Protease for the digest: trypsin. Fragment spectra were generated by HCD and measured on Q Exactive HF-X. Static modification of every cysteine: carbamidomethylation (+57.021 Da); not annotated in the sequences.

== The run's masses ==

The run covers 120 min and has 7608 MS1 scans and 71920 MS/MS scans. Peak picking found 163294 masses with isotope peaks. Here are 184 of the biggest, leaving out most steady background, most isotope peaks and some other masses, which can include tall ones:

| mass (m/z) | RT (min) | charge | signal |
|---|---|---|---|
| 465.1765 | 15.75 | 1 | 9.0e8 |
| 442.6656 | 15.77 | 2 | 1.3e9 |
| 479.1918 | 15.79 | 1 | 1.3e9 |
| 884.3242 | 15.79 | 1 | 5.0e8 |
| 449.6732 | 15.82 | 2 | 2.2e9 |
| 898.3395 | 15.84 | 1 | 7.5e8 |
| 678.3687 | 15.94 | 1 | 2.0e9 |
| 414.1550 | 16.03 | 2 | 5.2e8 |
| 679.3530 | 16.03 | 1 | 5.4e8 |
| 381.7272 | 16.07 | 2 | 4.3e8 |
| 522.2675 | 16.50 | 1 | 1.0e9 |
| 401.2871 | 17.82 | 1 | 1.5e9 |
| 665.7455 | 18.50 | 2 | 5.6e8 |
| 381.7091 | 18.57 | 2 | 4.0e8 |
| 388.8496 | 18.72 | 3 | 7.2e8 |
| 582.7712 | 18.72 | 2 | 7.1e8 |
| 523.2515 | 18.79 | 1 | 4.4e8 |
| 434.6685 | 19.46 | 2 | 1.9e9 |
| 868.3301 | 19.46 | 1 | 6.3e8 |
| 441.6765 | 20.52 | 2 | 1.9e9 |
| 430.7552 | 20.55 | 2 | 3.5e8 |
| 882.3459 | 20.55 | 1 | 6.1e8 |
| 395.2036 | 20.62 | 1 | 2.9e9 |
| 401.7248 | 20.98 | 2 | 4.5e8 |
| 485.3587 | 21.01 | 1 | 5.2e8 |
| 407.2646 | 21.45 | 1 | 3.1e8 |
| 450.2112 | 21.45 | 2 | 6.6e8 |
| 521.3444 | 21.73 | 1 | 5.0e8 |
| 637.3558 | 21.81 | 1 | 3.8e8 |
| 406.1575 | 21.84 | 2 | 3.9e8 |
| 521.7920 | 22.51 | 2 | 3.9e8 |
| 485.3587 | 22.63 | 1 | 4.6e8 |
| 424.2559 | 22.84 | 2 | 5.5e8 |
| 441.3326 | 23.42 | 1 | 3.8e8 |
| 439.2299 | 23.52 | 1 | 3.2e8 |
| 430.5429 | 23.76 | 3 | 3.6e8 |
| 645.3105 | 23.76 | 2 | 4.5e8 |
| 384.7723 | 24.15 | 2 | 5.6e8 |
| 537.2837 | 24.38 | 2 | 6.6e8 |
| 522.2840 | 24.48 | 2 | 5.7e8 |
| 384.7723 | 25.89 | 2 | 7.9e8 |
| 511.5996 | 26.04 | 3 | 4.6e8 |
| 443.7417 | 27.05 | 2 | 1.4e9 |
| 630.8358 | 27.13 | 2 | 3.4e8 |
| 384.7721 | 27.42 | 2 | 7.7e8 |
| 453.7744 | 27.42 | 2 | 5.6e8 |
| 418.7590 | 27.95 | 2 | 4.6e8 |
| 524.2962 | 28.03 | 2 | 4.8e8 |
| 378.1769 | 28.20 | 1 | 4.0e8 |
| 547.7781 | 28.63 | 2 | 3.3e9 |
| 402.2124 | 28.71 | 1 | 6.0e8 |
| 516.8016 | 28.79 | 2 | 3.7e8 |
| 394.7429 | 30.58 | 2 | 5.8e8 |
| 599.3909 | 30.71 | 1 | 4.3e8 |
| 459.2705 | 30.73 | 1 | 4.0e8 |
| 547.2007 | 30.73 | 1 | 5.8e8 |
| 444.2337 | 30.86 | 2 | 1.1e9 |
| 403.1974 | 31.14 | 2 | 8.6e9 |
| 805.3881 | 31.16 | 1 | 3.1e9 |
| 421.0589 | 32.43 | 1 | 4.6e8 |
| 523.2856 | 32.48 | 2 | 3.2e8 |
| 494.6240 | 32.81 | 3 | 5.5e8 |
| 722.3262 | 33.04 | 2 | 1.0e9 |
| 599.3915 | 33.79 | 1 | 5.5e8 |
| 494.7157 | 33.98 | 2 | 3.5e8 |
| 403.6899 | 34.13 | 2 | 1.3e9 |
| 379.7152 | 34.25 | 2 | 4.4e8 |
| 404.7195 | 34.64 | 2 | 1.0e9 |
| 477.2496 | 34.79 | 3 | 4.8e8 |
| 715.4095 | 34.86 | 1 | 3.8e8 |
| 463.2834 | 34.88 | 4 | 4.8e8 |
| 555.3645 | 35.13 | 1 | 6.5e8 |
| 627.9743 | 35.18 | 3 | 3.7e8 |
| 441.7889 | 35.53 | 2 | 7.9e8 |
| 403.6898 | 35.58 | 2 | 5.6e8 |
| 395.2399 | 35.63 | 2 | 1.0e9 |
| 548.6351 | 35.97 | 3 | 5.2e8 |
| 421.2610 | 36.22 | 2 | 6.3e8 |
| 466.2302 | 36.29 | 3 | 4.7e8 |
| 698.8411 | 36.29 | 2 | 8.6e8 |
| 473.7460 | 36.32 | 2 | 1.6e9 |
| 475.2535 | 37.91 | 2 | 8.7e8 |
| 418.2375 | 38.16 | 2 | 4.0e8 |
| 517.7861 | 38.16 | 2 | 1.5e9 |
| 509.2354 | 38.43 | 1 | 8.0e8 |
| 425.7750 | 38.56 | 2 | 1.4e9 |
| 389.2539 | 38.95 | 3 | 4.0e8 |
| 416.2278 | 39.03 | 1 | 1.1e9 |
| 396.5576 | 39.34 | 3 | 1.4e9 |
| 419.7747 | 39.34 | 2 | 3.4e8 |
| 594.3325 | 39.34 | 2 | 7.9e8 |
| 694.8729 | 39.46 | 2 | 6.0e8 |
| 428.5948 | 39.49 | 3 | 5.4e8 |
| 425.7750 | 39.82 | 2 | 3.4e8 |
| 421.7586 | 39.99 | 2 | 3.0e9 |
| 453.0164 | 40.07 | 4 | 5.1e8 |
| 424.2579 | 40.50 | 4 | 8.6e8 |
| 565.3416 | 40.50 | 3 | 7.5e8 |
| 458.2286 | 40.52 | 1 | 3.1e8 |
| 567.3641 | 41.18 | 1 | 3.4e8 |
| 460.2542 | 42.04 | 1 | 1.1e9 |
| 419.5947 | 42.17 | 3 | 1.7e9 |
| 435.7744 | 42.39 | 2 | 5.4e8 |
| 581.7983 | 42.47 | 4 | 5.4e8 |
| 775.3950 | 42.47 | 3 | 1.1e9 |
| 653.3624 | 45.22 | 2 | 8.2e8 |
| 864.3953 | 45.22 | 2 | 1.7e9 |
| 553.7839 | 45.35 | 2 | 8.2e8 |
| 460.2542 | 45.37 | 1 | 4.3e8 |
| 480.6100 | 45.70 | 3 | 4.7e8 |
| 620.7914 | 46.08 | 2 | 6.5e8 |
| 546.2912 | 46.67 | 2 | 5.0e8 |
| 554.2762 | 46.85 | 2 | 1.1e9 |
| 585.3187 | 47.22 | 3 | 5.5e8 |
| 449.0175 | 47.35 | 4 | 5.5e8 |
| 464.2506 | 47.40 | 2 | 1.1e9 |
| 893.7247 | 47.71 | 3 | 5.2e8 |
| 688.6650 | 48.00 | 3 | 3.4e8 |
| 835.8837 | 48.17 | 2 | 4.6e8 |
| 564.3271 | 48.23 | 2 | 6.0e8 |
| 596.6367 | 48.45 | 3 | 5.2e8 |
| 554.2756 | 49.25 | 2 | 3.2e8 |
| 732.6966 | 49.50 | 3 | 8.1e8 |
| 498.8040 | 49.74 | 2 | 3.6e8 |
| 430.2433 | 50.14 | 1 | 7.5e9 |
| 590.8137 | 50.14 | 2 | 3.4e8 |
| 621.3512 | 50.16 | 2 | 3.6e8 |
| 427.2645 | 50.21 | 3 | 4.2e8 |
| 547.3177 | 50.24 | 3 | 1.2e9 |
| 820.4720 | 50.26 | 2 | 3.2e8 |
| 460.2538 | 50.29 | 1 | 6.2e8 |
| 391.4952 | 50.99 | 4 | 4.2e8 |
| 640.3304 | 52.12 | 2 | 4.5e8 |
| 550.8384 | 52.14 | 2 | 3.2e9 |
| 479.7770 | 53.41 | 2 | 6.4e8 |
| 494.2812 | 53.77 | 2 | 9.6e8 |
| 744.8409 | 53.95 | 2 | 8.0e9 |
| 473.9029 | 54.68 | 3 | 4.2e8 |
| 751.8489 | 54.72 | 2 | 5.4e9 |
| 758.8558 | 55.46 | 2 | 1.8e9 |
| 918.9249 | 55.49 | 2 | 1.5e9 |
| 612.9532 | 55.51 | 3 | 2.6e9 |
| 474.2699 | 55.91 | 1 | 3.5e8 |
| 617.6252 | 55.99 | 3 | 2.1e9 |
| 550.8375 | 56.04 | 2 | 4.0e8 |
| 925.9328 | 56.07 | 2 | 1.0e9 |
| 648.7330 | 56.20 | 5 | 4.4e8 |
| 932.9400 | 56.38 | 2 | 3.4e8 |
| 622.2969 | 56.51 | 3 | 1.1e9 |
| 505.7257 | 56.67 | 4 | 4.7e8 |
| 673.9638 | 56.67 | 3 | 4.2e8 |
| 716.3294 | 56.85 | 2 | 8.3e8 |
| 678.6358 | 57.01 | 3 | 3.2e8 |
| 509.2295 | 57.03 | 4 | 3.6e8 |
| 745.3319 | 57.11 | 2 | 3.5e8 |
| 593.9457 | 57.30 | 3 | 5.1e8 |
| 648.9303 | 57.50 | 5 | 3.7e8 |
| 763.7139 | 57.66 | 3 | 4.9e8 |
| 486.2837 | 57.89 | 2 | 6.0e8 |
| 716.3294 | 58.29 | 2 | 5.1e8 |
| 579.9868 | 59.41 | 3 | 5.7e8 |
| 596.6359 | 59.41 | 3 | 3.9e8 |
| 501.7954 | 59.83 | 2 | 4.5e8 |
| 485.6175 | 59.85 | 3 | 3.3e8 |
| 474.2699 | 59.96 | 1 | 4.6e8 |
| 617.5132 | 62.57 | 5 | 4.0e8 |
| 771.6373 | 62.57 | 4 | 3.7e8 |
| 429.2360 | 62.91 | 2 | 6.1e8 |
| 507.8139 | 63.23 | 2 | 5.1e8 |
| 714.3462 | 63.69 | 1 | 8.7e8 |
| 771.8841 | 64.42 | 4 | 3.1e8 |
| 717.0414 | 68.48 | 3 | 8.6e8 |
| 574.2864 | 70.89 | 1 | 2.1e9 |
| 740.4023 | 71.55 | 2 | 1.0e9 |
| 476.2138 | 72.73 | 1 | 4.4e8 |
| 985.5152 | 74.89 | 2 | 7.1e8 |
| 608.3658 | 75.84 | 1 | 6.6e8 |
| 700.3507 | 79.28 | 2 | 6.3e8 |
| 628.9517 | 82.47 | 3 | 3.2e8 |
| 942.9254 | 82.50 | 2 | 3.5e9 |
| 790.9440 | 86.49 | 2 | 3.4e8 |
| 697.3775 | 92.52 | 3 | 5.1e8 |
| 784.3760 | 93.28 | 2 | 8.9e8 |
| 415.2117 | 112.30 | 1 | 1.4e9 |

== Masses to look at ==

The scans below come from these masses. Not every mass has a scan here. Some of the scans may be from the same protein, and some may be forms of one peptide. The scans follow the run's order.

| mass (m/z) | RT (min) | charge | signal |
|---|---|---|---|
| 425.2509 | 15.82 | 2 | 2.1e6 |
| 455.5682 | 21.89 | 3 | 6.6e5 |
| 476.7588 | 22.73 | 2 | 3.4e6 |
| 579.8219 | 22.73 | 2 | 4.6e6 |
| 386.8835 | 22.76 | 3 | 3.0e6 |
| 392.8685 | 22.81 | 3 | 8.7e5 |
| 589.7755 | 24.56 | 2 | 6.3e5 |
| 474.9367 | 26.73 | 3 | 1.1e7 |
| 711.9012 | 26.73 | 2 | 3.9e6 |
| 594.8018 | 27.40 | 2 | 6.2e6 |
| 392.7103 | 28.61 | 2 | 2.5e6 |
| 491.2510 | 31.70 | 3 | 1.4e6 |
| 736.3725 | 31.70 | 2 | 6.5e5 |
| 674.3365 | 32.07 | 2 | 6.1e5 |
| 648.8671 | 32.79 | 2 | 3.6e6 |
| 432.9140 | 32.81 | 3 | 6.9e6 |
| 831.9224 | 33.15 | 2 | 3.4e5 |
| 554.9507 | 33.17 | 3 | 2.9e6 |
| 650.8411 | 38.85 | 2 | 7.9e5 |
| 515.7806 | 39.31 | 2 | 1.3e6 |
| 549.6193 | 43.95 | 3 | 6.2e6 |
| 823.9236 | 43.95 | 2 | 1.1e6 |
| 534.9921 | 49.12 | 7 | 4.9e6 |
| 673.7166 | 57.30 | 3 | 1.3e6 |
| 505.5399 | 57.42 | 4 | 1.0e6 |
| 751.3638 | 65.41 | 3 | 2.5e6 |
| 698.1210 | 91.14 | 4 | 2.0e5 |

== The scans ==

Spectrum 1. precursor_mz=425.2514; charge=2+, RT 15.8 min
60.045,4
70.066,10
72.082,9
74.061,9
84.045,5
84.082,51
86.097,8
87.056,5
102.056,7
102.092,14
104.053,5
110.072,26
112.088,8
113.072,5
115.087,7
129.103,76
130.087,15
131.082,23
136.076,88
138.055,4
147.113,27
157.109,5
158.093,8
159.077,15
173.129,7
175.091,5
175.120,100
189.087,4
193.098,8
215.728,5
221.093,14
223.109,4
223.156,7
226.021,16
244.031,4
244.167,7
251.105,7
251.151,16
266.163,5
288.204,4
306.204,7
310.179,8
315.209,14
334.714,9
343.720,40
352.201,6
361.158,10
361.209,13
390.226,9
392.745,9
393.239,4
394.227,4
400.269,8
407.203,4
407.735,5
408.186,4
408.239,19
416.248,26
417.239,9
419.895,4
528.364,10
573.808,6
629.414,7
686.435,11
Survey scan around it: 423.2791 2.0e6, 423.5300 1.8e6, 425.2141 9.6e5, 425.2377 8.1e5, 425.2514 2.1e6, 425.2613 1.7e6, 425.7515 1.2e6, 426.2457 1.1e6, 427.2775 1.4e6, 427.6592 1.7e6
Sequences that fit:
1. YGTKRPK (confident, 99%)
Peak labels:
ion	m/z
Imm-P	70.066
Imm-T	74.061
Imm-K-NH3	84.082
Imm-R-NH3	112.088
y1-H2O	129.103
y1-NH3	130.087
Imm-Y	136.076
y1	147.113
a2	193.098
b2	221.093
y2	244.167
y5-H2O++	306.204
y5++	315.209
y6-H2O++	334.714
y6++	343.720
b6++	352.201
y3	400.269
precursor-H2O++	416.248
y4	528.364
y5	629.414
y6	686.435

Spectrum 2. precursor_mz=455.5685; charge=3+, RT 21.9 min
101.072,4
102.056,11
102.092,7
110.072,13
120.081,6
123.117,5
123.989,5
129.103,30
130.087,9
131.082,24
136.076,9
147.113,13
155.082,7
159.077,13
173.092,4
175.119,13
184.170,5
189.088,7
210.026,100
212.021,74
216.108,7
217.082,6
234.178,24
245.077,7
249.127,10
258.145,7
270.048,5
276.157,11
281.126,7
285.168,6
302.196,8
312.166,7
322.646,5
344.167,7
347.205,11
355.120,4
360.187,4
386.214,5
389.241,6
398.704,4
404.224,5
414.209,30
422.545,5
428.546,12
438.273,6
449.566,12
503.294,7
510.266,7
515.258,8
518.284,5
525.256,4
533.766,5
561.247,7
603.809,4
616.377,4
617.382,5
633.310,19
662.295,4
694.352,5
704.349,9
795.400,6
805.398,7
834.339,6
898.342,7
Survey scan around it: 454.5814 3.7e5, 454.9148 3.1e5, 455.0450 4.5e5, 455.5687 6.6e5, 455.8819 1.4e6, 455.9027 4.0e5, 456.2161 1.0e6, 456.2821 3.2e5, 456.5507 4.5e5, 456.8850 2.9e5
Sequences that fit:
1. QAVDKANQYATR (fairly confident, 90%)
Peak labels:
ion	m/z
a1	101.072
Imm-Y	136.076
y1	175.119
y3	347.205
precursor-H2O+++	449.566
y4	510.266
y9-NH3++	525.256
y9++	533.766
y7-H2O	805.398
Further peaks fit a co-eluting peptide: RAGEM[Oxidation]TADEIEK (3+), giving y1 147.113, y2 276.157, b3 285.168, y3 389.241, b4 414.209, y4 518.284, b5 561.247, y5 633.310, b6 662.295, y6 704.349

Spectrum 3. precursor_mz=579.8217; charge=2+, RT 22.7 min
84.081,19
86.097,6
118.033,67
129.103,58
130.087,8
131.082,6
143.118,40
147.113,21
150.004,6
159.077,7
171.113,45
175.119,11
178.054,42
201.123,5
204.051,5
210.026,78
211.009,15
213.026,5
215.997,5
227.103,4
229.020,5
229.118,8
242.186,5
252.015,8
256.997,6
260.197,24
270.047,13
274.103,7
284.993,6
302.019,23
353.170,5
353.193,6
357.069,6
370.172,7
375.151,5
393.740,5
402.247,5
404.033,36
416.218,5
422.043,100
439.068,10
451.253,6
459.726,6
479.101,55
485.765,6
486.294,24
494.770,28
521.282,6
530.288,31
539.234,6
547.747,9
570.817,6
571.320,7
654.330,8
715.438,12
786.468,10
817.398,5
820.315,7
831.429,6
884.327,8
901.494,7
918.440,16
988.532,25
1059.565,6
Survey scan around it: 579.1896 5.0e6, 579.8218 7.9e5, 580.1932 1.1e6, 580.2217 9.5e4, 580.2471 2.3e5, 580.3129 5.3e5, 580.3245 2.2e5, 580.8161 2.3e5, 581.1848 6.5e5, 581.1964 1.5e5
Sequences that fit:
1. VASDATKPEIK (confident, 99%)
Peak labels:
ion	m/z
Imm-K-NH3	84.081
Imm-L/I	86.097
y1-H2O	129.103
y1-NH3	130.087
a2	143.118
y1	147.113
b2	171.113
y2	260.197
internal-ASD	274.103
internal-SDAT	375.151
y7++	393.740
y8++	451.253
y9-H2O++	485.765
y4	486.294
y9++	494.770
y10-H2O++	521.282
y10++	530.288
precursor-H2O++	570.817
precursor-H2O++ 13C	571.320
y6	715.438
y7	786.468
y8	901.494
y9	988.532
y10	1059.565
Further peaks fit a co-eluting peptide: KITYHDINR (2+), giving y1 175.119, b2 242.186, y3 402.247, y5 654.330, y6 817.398, y7 918.440

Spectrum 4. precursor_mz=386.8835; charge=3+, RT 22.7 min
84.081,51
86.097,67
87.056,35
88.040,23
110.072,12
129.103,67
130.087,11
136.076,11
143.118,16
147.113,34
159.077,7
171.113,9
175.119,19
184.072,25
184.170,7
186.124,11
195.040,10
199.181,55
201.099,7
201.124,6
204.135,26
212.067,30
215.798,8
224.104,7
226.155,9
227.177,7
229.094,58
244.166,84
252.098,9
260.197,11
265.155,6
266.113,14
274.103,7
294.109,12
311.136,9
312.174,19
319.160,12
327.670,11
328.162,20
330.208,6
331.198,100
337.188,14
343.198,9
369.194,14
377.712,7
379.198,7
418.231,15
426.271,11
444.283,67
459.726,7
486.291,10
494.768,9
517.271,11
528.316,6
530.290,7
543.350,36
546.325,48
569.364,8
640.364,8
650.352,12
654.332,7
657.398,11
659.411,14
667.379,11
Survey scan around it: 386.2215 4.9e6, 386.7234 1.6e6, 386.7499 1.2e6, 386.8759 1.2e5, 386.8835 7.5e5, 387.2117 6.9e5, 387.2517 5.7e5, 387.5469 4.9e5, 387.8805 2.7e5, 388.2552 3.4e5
Same neutral mass as scan 3, in a different charge state and at about the same time. Shared peaks include that scan's b2, y1, y2, y4, y9++ and y10++.
Sequences that fit:
1. VASDATKPEIK (fairly confident, 90%)
Peak labels:
ion	m/z
Imm-K-NH3	84.081
Imm-L/I	86.097
Imm-D	88.040
y1-H2O	129.103
y1-NH3	130.087
a2	143.118
y1	147.113
b2	171.113
y2	260.197
y4	486.291
y9++	494.768
y10++	530.290

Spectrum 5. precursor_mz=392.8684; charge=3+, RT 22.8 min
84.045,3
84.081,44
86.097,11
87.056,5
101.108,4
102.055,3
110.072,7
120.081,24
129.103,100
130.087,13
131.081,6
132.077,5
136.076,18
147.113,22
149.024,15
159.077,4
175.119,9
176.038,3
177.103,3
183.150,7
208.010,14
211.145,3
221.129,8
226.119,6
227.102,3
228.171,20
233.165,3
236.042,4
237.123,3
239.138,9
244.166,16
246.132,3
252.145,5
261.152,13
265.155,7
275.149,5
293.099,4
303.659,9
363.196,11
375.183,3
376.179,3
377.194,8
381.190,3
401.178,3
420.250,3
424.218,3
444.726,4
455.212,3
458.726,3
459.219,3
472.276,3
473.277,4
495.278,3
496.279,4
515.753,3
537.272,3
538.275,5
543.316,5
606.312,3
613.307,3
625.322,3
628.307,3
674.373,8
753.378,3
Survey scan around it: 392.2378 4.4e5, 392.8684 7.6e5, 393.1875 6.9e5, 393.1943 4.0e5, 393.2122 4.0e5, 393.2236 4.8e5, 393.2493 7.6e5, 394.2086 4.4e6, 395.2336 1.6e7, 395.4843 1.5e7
Sequences that fit:
1. TGRPHGFYNK (confident, 99%)
Peak labels:
ion	m/z
Imm-K-NH3	84.081
Imm-N	87.056
Imm-K	101.108
Imm-H	110.072
Imm-F	120.081
y1-H2O	129.103
y1-NH3	130.087
y2++	131.081
Imm-Y	136.076
y1	147.113
b2	159.077
y2	261.152
b5++	275.149
b6++	303.659
b7++	377.194
y3	424.218
b8++	458.726
b9++	515.753
y9++	538.275
b6	606.312
y5	628.307
b7	753.378

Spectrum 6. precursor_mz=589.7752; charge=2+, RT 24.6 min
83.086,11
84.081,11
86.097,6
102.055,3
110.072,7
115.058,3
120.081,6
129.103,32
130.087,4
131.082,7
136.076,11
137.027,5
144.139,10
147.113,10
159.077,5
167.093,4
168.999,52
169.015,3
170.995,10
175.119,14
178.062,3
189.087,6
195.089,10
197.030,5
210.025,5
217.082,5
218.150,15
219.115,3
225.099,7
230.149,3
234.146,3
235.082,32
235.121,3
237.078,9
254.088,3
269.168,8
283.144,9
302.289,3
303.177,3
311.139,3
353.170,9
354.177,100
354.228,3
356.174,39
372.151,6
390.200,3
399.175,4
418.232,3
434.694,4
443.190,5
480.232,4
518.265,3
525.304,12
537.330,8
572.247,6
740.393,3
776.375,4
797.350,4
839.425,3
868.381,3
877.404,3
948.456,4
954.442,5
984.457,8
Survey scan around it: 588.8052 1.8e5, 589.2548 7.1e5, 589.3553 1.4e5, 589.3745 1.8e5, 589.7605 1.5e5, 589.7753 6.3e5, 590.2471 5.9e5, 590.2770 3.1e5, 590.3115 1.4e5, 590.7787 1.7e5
Sequences that fit: unidentified

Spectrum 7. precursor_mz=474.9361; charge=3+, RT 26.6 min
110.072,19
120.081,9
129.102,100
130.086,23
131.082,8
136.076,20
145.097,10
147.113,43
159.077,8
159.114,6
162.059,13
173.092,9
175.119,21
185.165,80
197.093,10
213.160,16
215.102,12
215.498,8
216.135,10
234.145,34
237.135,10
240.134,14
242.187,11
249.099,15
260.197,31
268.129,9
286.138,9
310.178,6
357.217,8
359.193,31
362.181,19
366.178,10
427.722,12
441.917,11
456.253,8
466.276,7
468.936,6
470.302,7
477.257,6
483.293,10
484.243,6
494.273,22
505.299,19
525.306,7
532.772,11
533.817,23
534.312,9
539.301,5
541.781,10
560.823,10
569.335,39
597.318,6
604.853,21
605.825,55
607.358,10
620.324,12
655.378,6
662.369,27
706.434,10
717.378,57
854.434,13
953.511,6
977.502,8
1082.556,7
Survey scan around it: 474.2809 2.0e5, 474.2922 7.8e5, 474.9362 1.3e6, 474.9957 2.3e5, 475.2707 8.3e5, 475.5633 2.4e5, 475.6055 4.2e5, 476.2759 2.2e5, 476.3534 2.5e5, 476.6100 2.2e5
Sequences that fit:
1. VLSVAVHNHYKR (confident, 99%)
Peak labels:
ion	m/z
Imm-H	110.072
Imm-Y	136.076
y1	175.119
a2	185.165
b2	213.160
y5++	359.193
y6++	427.722
y11+++	441.917
y3	466.276
precursor-H2O+++	468.936
b5	470.302
y7++	477.257
y10-NH3++	597.318
y10++	605.825
y11++	662.369
b7	706.434
y5	717.378
y6	854.434
y7	953.511

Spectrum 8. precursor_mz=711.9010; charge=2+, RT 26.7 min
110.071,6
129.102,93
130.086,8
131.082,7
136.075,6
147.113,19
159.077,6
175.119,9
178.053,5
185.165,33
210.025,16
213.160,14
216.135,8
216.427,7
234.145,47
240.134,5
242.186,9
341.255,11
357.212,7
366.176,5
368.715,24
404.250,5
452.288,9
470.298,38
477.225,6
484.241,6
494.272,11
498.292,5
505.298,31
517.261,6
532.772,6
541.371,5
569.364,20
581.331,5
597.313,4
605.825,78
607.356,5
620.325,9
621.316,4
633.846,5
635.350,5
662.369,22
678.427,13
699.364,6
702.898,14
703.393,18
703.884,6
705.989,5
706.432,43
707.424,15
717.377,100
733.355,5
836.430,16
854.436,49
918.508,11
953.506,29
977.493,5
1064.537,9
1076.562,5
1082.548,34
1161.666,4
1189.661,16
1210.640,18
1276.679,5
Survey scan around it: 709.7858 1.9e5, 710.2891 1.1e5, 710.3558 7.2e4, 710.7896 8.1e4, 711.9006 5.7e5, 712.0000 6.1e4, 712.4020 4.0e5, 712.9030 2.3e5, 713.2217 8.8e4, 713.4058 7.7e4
The same neutral mass as scan 7, at another charge and at about the same time. The peaks in common include that scan's b5, b7, y1, y5, y6, y7, y10++ and y11++.
Sequences that fit:
1. VLSVAVHNHYKR (fairly confident, 95%)
Peak labels:
ion	m/z
Imm-H	110.071
Imm-Y	136.075
y1	175.119
a2	185.165
b2	213.160
internal-SVAV	357.212
b5-H2O	452.288
b5	470.298
a6	541.371
b6	569.364
y10-NH3++	597.313
y10++	605.825
y11++	662.369
a7	678.427
precursor-H2O++	702.898
precursor-NH3++	703.393
b7	706.432
y5	717.377
y6	854.436
y7	953.506
y10	1210.640

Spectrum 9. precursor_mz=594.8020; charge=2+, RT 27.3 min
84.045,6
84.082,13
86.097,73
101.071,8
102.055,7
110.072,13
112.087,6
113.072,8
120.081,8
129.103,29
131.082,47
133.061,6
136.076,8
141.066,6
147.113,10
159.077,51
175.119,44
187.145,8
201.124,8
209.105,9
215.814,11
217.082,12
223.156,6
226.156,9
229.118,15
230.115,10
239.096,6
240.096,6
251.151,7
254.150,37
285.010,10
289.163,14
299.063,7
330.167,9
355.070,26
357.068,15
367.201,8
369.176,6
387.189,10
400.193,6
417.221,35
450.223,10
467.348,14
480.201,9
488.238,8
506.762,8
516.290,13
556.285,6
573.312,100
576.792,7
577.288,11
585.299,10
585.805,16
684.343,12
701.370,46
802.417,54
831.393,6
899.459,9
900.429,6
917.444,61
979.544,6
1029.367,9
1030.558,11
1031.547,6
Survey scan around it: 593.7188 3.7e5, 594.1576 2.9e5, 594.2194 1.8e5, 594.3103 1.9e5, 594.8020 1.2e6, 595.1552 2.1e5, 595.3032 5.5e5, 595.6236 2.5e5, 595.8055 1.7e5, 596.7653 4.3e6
Sequences that fit:
1. GTLDTQGVQNR (confident, 99%)
Peak labels:
ion	m/z
Imm-Q-NH3	84.045
Imm-L/I	86.097
Imm-Q	101.071
Imm-R-NH3	112.087
a2	131.082
b2-H2O	141.066
b2	159.077
y1	175.119
internal-LD-CO	201.124
internal-DT	217.082
internal-LD	229.118
internal-TQ	230.115
b3-H2O	254.150
y2	289.163
internal-TLD	330.167
b4-H2O	369.176
b4	387.189
y3-NH3	400.193
y3	417.221
y8-H2O++	450.223
b5	488.238
y9-H2O++	506.762
y4	516.290
y5-NH3	556.285
y5	573.312
y6-NH3	684.343
y6	701.370
y7	802.417
y8	917.444

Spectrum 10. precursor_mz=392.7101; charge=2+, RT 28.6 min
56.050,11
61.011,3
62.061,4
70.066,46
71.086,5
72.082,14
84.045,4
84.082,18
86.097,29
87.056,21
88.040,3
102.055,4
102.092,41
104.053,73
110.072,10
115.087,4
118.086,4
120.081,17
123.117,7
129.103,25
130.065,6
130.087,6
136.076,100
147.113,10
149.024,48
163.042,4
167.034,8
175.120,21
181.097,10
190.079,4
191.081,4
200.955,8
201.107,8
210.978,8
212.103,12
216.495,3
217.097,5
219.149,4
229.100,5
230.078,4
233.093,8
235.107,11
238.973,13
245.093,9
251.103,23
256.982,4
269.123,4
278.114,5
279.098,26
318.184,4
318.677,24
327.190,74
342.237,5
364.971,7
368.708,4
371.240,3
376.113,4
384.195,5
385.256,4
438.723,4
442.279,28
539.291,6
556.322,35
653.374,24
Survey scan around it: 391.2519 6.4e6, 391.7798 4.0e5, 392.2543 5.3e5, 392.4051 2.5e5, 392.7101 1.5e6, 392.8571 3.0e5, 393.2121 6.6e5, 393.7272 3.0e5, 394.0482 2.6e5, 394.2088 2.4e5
Sequences that fit:
1. MPNGPIR (confident, 99%)
Peak labels:
ion	m/z
Imm-P	70.066
Imm-L/I	86.097
Imm-N	87.056
Imm-M	104.053
y1	175.120
a2	201.107
b2	229.100
internal-PNG	269.123
y6-NH3++	318.677
y6++	327.190
precursor-NH3++	384.195
y3	385.256
y4	442.279
y5-NH3	539.291
y5	556.322
y6	653.374

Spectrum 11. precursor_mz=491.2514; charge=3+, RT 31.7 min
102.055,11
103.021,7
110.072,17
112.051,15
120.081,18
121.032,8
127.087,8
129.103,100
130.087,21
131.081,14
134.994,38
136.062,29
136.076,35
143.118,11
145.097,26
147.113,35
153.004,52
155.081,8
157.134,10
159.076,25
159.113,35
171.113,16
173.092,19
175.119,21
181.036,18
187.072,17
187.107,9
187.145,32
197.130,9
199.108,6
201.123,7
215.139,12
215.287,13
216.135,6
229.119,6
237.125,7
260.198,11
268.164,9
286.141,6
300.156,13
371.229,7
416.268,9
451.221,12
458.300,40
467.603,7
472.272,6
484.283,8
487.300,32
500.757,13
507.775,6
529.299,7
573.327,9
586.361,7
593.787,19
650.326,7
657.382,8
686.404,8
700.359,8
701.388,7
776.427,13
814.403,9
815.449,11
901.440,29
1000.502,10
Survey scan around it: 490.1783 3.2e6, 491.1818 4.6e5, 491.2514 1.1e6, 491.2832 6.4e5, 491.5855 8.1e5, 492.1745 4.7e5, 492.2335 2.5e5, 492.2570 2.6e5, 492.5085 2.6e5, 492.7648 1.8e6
Sequences that fit:
1. ATLGEVSNSEHSLK (confident, 99%)
Peak labels:
ion	m/z
Imm-E	102.055
Imm-H	110.072
y1-H2O	129.103
y1-NH3	130.087
a2	145.097
y1	147.113
b2-H2O	155.081
b2	173.092
y2	260.198
b3-H2O	268.164
internal-GEV	286.141
internal-LGE	300.156
y8++	451.221
y4	484.283
y9++	500.757
y11++	593.787
y12++	650.326
y6	700.359
y7	814.403
y8	901.440
y9	1000.502
Further peaks fit a co-eluting peptide: ASKELKEIDPTIK (3+), giving b2 159.076, b5 529.299, y5 573.327, y6 686.404, y7 815.449

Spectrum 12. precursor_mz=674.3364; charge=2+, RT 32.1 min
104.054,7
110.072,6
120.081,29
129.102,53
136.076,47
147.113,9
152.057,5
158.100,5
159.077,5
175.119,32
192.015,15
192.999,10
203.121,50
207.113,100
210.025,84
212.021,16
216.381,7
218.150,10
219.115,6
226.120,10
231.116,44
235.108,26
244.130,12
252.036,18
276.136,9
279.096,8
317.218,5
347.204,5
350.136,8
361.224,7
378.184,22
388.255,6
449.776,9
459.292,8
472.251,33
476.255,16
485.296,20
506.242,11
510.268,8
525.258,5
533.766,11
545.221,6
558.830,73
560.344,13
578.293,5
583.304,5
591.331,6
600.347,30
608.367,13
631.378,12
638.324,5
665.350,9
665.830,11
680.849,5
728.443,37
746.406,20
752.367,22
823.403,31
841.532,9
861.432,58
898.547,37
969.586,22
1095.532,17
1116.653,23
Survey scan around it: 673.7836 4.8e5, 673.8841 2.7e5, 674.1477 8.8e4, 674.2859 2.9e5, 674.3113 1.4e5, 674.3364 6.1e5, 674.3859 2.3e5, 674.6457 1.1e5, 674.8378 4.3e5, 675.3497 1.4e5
Compared with scan 2, the neutral mass is about 17.03 Da lighter. Recurring here: scan 2's y1, y3, y4 and y9++.
Sequences that fit:
1. [Gln->pyro-Glu]-QAVDKANQYATR (confident, 99%)
Peak labels:
ion	m/z
Imm-Y	136.076
y1	175.119
y3	347.204
y8++	476.255
y4	510.268
b5	525.258
y9++	533.766
b6-H2O	578.293
y10++	583.304
y5	638.324
precursor-NH3++	665.830
y6	752.367
y7	823.403
Further peaks fit a co-eluting peptide: MVFAGIKKPAER (2+), giving b2 231.116, b3 378.184, y4 472.251, b5 506.242, y5 600.347, y6 728.443, y8 898.547, y9 969.586, y10 1116.653

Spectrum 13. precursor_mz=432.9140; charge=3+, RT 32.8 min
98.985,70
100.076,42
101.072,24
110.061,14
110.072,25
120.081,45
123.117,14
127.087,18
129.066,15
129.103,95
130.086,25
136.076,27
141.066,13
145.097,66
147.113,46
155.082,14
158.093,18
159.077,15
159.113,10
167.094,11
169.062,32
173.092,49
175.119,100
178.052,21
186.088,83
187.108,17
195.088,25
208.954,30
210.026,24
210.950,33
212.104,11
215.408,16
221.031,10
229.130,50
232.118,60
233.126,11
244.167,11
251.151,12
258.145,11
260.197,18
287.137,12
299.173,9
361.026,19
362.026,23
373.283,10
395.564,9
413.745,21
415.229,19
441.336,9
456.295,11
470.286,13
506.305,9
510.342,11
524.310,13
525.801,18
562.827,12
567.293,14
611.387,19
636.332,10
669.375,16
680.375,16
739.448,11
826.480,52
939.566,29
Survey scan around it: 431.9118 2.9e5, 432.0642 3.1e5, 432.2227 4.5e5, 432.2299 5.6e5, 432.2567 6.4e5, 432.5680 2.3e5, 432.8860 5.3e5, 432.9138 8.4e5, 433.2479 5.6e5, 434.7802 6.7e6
Sequences that fit:
1. ATGQLSQTHLLK (confident, 99%)
Peak labels:
ion	m/z
Imm-Q	101.072
Imm-H	110.072
y1-H2O	129.103
y1-NH3	130.086
a2	145.097
y1	147.113
b2-H2O	155.082
b2	173.092
b3-H2O	212.104
y2	260.197
internal-TGQ	287.137
internal-GQL	299.173
y3	373.283
y7++	413.745
y8++	470.286
y4	510.342
y9-NH3++	525.801
y10++	562.827
y5	611.387
y6	739.448
y7	826.480
y8	939.566

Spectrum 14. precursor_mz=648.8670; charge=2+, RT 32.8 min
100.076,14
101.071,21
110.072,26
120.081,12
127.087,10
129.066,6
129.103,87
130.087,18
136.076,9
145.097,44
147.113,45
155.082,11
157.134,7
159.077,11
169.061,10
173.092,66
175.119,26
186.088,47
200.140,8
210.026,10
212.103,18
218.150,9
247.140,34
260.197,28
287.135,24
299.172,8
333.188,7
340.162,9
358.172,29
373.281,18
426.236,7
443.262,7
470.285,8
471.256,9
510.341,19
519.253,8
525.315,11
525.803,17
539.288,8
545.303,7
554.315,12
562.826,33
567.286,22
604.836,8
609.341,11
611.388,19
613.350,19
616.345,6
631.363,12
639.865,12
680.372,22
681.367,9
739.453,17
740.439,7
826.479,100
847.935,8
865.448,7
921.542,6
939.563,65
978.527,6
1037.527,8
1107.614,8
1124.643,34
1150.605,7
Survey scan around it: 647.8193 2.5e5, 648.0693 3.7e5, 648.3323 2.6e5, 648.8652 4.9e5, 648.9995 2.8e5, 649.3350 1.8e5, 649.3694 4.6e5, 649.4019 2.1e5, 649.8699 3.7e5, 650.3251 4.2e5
Same neutral mass as scan 13, in a different charge state and at about the same time. Recurring here: that scan's y3, y4, y5, y6, y7, y8, y8++ and y10++.
Sequences that fit:
1. ATGQLSQTHLLK (confident, 99%)
Peak labels:
ion	m/z
Imm-Q	101.071
Imm-H	110.072
y1-H2O	129.103
y1-NH3	130.087
a2	145.097
y1	147.113
b2-H2O	155.082
internal-TG	159.077
b2	173.092
internal-GQ	186.088
b3-H2O	212.103
y2	260.197
internal-TGQ	287.135
internal-GQL	299.172
b4-H2O	340.162
b4	358.172
y3	373.281
a5	443.262
y8++	470.285
b5	471.256
y4	510.341
y9-NH3++	525.803
y10-NH3++	554.315
y10++	562.826
y11-NH3++	604.836
y5	611.388
y11++	613.350
precursor-H2O++	639.865
y6	739.453
y7	826.479
y8	939.563
y10-NH3	1107.614
y10	1124.643

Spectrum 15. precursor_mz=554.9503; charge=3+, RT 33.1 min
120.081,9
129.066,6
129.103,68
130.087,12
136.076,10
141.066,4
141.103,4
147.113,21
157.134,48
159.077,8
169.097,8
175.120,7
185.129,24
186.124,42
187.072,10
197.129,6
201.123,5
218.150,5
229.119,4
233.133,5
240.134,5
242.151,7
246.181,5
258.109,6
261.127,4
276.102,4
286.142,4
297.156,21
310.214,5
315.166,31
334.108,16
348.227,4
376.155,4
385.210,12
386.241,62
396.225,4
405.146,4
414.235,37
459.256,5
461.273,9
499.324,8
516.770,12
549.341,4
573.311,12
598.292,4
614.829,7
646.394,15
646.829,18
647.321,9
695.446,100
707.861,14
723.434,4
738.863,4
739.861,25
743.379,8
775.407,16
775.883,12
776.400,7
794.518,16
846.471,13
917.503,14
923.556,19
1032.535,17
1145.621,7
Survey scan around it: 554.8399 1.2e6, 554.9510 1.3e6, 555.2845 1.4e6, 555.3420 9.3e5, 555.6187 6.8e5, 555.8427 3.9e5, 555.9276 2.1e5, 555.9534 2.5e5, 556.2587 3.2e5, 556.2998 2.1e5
Sequences that fit:
1. LAGEM[Oxidation]LDAAEGKGSAVK (confident, 99%)
Peak labels:
ion	m/z
y1-H2O	129.103
y1-NH3	130.087
y1	147.113
a2	157.134
b2	185.129
b3	242.151
y2	246.181
internal-AGE	258.109
internal-GEM[Oxidation]	334.108
internal-M[Oxidation]LD	376.155
y4-H2O	386.241
internal-AGEM[Oxidation]	405.146
y10++	459.256
y5	461.273
y11++	516.770
y12++	573.311
y13-CH4SO++	614.829
y7	646.394
y13++	646.829
y15-CH4SO++	707.861
y15++	739.861
y9	846.471
y10	917.503
y11	1032.535
y12	1145.621
Further peaks fit a co-eluting peptide: GKEVPVLPAAK (2+), giving b2 186.124, y2 218.150, b3 315.166, b4 414.235, y5 499.324, y7 695.446, y8 794.518, y9 923.556

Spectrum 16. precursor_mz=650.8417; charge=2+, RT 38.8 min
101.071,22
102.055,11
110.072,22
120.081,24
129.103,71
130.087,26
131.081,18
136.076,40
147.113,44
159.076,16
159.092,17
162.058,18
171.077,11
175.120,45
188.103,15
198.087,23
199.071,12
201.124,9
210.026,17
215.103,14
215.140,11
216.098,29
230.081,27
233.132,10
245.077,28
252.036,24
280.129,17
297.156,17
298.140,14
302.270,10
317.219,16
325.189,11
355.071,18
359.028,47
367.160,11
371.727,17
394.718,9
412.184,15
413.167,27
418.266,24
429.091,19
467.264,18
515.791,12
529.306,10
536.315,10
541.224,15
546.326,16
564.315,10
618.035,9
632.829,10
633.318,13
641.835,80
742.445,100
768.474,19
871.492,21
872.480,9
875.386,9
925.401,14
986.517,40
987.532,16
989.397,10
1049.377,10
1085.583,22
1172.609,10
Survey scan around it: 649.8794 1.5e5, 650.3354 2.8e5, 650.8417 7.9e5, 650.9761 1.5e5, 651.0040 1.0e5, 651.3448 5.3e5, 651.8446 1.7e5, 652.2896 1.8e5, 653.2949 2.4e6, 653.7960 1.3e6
Sequences that fit:
1. QSVDEPVQTGLK (confident, 99%)
Peak labels:
ion	m/z
a1	101.071
Imm-E	102.055
y1-H2O	129.103
y1-NH3	130.087
internal-TG-CO	131.081
y1	147.113
internal-TG	159.076
a2	188.103
b2-H2O	198.087
b2-NH3	199.071
internal-VD	215.103
b2	216.098
internal-DE	245.077
b3-H2O	297.156
b3-NH3	298.140
y3	317.219
internal-PVQ	325.189
y7++	371.727
b4-H2O	412.184
b4-NH3	413.167
y4	418.266
b5-H2O	541.224
y5	546.326
precursor-H2O++	641.835
y7	742.445
y8	871.492
y9	986.517
y10	1085.583
y11	1172.609

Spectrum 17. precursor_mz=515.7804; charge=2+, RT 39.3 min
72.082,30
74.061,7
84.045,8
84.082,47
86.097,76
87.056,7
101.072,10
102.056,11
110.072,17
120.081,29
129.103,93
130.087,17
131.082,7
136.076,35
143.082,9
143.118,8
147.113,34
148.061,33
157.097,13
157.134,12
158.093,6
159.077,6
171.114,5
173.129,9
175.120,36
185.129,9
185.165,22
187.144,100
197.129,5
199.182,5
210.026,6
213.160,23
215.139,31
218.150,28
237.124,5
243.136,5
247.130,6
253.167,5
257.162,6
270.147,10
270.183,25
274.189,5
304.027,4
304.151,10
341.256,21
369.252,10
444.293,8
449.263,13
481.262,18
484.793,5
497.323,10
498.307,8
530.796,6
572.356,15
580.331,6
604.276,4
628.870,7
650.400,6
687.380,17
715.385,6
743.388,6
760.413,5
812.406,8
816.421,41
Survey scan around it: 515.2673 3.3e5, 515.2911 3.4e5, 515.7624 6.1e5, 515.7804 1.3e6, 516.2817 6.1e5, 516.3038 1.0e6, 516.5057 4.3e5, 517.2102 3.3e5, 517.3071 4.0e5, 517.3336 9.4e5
Sequences that fit:
1. TLEDQGLVR (confident, 99%)
Peak labels:
ion	m/z
Imm-V	72.082
a1	74.061
Imm-E-H2O	84.045
Imm-L/I	86.097
Imm-Q	101.072
Imm-E	102.056
y1-NH3	158.093
y1	175.120
a2	187.144
b2-H2O	197.129
b2	215.139
y2-NH3	257.162
internal-GLV	270.183
y2	274.189
y4	444.293
y5	572.356
y6	687.380
y7	816.421

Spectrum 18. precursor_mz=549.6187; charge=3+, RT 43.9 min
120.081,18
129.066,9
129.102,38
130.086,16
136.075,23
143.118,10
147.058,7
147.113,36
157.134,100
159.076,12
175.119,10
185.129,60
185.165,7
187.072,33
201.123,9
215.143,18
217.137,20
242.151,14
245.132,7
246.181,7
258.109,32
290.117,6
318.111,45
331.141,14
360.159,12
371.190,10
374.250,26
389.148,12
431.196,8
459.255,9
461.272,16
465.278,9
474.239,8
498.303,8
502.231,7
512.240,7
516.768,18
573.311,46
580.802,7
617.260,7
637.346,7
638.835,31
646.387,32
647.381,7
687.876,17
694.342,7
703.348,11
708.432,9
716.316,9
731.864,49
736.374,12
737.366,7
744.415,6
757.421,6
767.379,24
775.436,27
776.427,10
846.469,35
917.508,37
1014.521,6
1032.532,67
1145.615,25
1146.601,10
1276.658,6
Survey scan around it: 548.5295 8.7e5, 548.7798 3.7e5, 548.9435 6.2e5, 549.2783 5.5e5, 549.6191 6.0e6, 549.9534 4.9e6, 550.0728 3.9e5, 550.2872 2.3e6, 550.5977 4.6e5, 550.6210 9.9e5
Against scan 15, the neutral mass is about 15.99 Da lighter. Shared peaks include scan 15's y7, y9, y10, y10++, y11, y11++, y12 and y12++. Moved by the same mass, divided by the ion's charge: that scan's y13++ to 638.835, y15++ to 731.864.
Sequences that fit:
1. LAGEMLDAAEGKGSAVK (confident, 99%)
Peak labels:
ion	m/z
internal-AG	129.066
y1-H2O	129.102
y1-NH3	130.086
y1	147.113
a2	157.134
internal-SA	159.076
b2	185.129
internal-GE	187.072
internal-ML-CO	217.137
b3	242.151
internal-ML	245.132
y2	246.181
internal-AGE	258.109
internal-GEM	318.111
internal-MLD	360.159
b4	371.190
internal-AGEM	389.148
internal-GEML	431.196
y10++	459.255
y5	461.272
a5	474.239
b5	502.231
y11++	516.768
y12++	573.311
y13++	638.835
y7	646.387
y14-H2O++	694.342
y14++	703.348
y15++	731.864
y8-H2O	757.421
y16++	767.379
y8	775.436
y9	846.469
y10	917.508
y11-H2O	1014.521
y11	1032.532
y12	1145.615
y13	1276.658

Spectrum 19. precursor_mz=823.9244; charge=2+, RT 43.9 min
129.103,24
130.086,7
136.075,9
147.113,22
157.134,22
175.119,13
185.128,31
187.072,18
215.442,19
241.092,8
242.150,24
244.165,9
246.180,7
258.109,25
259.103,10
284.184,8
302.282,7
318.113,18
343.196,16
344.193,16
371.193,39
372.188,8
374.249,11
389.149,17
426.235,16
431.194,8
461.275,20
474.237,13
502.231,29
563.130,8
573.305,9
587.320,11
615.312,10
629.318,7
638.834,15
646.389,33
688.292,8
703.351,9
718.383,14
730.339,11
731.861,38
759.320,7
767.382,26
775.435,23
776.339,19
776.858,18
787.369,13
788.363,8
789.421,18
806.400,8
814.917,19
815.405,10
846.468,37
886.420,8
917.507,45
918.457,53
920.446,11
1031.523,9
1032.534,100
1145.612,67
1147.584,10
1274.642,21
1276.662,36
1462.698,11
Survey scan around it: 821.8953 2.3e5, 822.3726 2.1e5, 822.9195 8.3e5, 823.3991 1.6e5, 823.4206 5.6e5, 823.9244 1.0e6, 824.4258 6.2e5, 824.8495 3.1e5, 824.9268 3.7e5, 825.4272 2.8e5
The same neutral mass as scan 18, at another charge and at about the same time. Shared peaks include that scan's y11, y12, y12++, y13, y13++, y14++, y15++ and y16++.
Sequences that fit:
1. LAGEMLDAAEGKGSAVK (confident, 99%)
Peak labels:
ion	m/z
y1-H2O	129.103
y1-NH3	130.086
y1	147.113
a2	157.134
b2	185.128
internal-GE	187.072
b3	242.150
y2	246.180
internal-AGE	258.109
internal-GEM	318.113
a4	343.196
internal-KGSA	344.193
b4	371.193
internal-EGKG	372.188
internal-AGEM	389.149
internal-GEML	431.194
y5	461.275
a5	474.237
b5	502.231
y12++	573.305
a6	587.320
b6	615.312
y13++	638.834
y7	646.389
y14++	703.351
b7	730.339
y15++	731.861
y16++	767.382
y8	775.435
precursor-H2O++	814.917
precursor-NH3++	815.405
y9	846.468
y10	917.507
y11	1032.534
y12	1145.612
y13	1276.662
y15	1462.698

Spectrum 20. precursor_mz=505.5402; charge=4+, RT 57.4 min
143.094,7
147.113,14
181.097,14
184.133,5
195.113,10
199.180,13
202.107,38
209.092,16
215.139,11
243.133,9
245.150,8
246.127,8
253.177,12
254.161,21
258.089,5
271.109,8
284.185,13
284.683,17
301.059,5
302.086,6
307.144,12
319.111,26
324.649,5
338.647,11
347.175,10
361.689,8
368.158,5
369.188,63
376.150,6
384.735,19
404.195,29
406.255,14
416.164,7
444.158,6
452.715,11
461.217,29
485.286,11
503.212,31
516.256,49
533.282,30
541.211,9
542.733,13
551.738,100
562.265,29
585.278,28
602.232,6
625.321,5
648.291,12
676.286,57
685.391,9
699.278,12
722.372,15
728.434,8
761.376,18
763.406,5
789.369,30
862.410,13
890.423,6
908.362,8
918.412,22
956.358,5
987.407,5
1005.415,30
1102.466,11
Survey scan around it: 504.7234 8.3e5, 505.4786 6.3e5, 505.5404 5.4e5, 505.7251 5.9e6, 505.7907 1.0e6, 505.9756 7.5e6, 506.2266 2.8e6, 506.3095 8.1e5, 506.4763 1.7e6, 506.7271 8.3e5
Sequences that fit:
1. ILTGDKVKVELTPYDLSK (tentative, 60%)
Peak labels:
ion	m/z
y1	147.113
a2	199.180
y6++	361.689
y9++	533.282
y5	625.321
y6	722.372

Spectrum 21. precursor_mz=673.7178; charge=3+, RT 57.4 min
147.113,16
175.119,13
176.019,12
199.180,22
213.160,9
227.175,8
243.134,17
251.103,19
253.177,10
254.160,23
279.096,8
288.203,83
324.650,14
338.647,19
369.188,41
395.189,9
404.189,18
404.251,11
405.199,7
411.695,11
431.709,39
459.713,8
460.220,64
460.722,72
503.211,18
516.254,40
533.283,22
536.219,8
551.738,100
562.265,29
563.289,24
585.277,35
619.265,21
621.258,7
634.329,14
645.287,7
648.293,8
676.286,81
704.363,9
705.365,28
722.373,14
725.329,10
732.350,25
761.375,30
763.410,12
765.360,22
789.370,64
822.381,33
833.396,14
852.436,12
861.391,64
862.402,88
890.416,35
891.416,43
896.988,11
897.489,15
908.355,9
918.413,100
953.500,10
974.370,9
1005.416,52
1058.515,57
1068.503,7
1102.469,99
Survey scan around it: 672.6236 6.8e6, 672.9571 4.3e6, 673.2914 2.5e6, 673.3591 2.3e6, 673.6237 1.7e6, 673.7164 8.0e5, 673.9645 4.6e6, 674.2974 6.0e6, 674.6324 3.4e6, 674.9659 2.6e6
Sequences that fit:
1. ILTGDKVKVELTPYDLSK (tentative, 60%)
Peak labels:
ion	m/z
y1	147.113
a2	199.180
b2	227.175
y6-H2O	704.363
y6	722.373
y16++	896.988
y16++ 13C	897.489

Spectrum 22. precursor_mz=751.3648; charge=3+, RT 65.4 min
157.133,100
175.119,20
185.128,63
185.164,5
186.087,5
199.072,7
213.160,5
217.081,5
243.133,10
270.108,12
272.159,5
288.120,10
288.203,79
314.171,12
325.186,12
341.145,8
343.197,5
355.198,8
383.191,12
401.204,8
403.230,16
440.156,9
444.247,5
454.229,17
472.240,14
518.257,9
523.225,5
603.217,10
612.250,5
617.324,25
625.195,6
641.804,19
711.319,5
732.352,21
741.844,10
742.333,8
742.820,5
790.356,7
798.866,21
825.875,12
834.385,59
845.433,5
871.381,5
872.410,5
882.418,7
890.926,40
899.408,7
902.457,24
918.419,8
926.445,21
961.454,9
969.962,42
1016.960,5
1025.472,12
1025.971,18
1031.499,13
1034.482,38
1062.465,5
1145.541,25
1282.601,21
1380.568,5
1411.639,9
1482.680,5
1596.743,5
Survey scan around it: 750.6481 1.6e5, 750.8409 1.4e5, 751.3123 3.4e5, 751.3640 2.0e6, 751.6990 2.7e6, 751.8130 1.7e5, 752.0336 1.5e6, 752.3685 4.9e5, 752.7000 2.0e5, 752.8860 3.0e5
Sequences that fit:
1. ALESAIANAEHNEGLDVDDLR (confident, 99%)
Peak labels:
ion	m/z
a2	157.133
y1	175.119
b2	185.128
internal-AN	186.087
internal-ES-H2O	199.072
internal-ES	217.081
internal-LE	243.133
internal-ESA-H2O	270.108
internal-SAI	272.159
internal-ESA	288.120
y2	288.203
b3	314.171
internal-SAIA	343.197
b4-H2O	383.191
b4	401.204
y3	403.230
a5	444.247
b5-H2O	454.229
b5	472.240
y4	518.257
y5	617.324
y11++	641.804
y6	732.352
y13++	741.844
y14-NH3++	790.356
y14++	798.866
y15-NH3++	825.875
y15++	834.385
y7	845.433
y16-NH3++	882.418
y16++	890.926
y8	902.457
y17++	926.445
y18-NH3++	961.454
y18++	969.962
y19-H2O++	1025.472
y19-NH3++	1025.971
y9	1031.499
y19++	1034.482
y10	1145.541
y11	1282.601
y12	1411.639
y13	1482.680

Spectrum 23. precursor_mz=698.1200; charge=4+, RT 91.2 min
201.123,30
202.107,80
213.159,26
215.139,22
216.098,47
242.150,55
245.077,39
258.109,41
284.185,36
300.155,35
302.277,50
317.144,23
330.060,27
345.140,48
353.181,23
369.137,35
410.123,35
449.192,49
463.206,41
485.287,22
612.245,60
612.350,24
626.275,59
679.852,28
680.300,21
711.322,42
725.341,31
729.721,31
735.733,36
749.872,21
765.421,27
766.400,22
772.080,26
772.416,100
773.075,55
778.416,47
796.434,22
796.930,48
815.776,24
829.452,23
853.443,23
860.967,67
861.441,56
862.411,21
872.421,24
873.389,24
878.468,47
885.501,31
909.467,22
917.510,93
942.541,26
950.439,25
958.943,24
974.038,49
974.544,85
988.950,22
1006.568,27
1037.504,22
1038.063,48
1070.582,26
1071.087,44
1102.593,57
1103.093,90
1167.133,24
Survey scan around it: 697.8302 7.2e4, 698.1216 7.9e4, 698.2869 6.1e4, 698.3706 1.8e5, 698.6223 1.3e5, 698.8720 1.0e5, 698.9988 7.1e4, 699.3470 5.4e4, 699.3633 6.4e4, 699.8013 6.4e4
Sequences that fit:
1. SAGELQEQLLELLREQFNLRM[Oxidation]QK (fairly confident, 90%)
Peak labels:
ion	m/z
b3	216.098
a4	317.144
b4	345.140
y12++	796.434
y19+++	815.776
y13++	860.967
y14-CH4SO++	885.501
y14++	917.510
y15++	974.038
y15++ 13C	974.544
y16++	1038.063
y17++	1102.593
y17++ 13C	1103.093

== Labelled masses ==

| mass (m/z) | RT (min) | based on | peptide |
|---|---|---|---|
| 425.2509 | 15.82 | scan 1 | YGTKRPK |
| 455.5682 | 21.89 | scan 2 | QAVDKANQYATR |
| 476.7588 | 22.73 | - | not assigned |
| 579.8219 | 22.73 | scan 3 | VASDATKPEIK |
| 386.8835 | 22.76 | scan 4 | VASDATKPEIK |
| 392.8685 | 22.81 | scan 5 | TGRPHGFYNK |
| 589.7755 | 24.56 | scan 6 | not assigned |
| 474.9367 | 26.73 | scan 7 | VLSVAVHNHYKR |
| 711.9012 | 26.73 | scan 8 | VLSVAVHNHYKR |
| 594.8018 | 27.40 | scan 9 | GTLDTQGVQNR |
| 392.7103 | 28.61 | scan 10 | MPNGPIR |
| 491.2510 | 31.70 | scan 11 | ATLGEVSNSEHSLK |
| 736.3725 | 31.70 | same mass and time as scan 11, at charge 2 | ATLGEVSNSEHSLK |
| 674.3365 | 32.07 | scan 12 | [Gln->pyro-Glu]-QAVDKANQYATR |
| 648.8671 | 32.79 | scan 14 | ATGQLSQTHLLK |
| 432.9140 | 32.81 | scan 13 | ATGQLSQTHLLK |
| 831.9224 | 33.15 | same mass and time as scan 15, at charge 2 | LAGEM[Oxidation]LDAAEGKGSAVK |
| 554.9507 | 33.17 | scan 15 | LAGEM[Oxidation]LDAAEGKGSAVK |
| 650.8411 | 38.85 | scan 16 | QSVDEPVQTGLK |
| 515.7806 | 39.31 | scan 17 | TLEDQGLVR |
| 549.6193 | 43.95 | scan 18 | LAGEMLDAAEGKGSAVK |
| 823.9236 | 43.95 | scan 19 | LAGEMLDAAEGKGSAVK |
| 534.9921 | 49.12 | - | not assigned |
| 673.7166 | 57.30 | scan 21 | ILTGDKVKVELTPYDLSK (uncertain) |
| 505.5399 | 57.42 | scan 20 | ILTGDKVKVELTPYDLSK (uncertain) |
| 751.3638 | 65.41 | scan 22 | ALESAIANAEHNEGLDVDDLR |
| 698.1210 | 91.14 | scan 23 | SAGELQEQLLELLREQFNLRM[Oxidation]QK |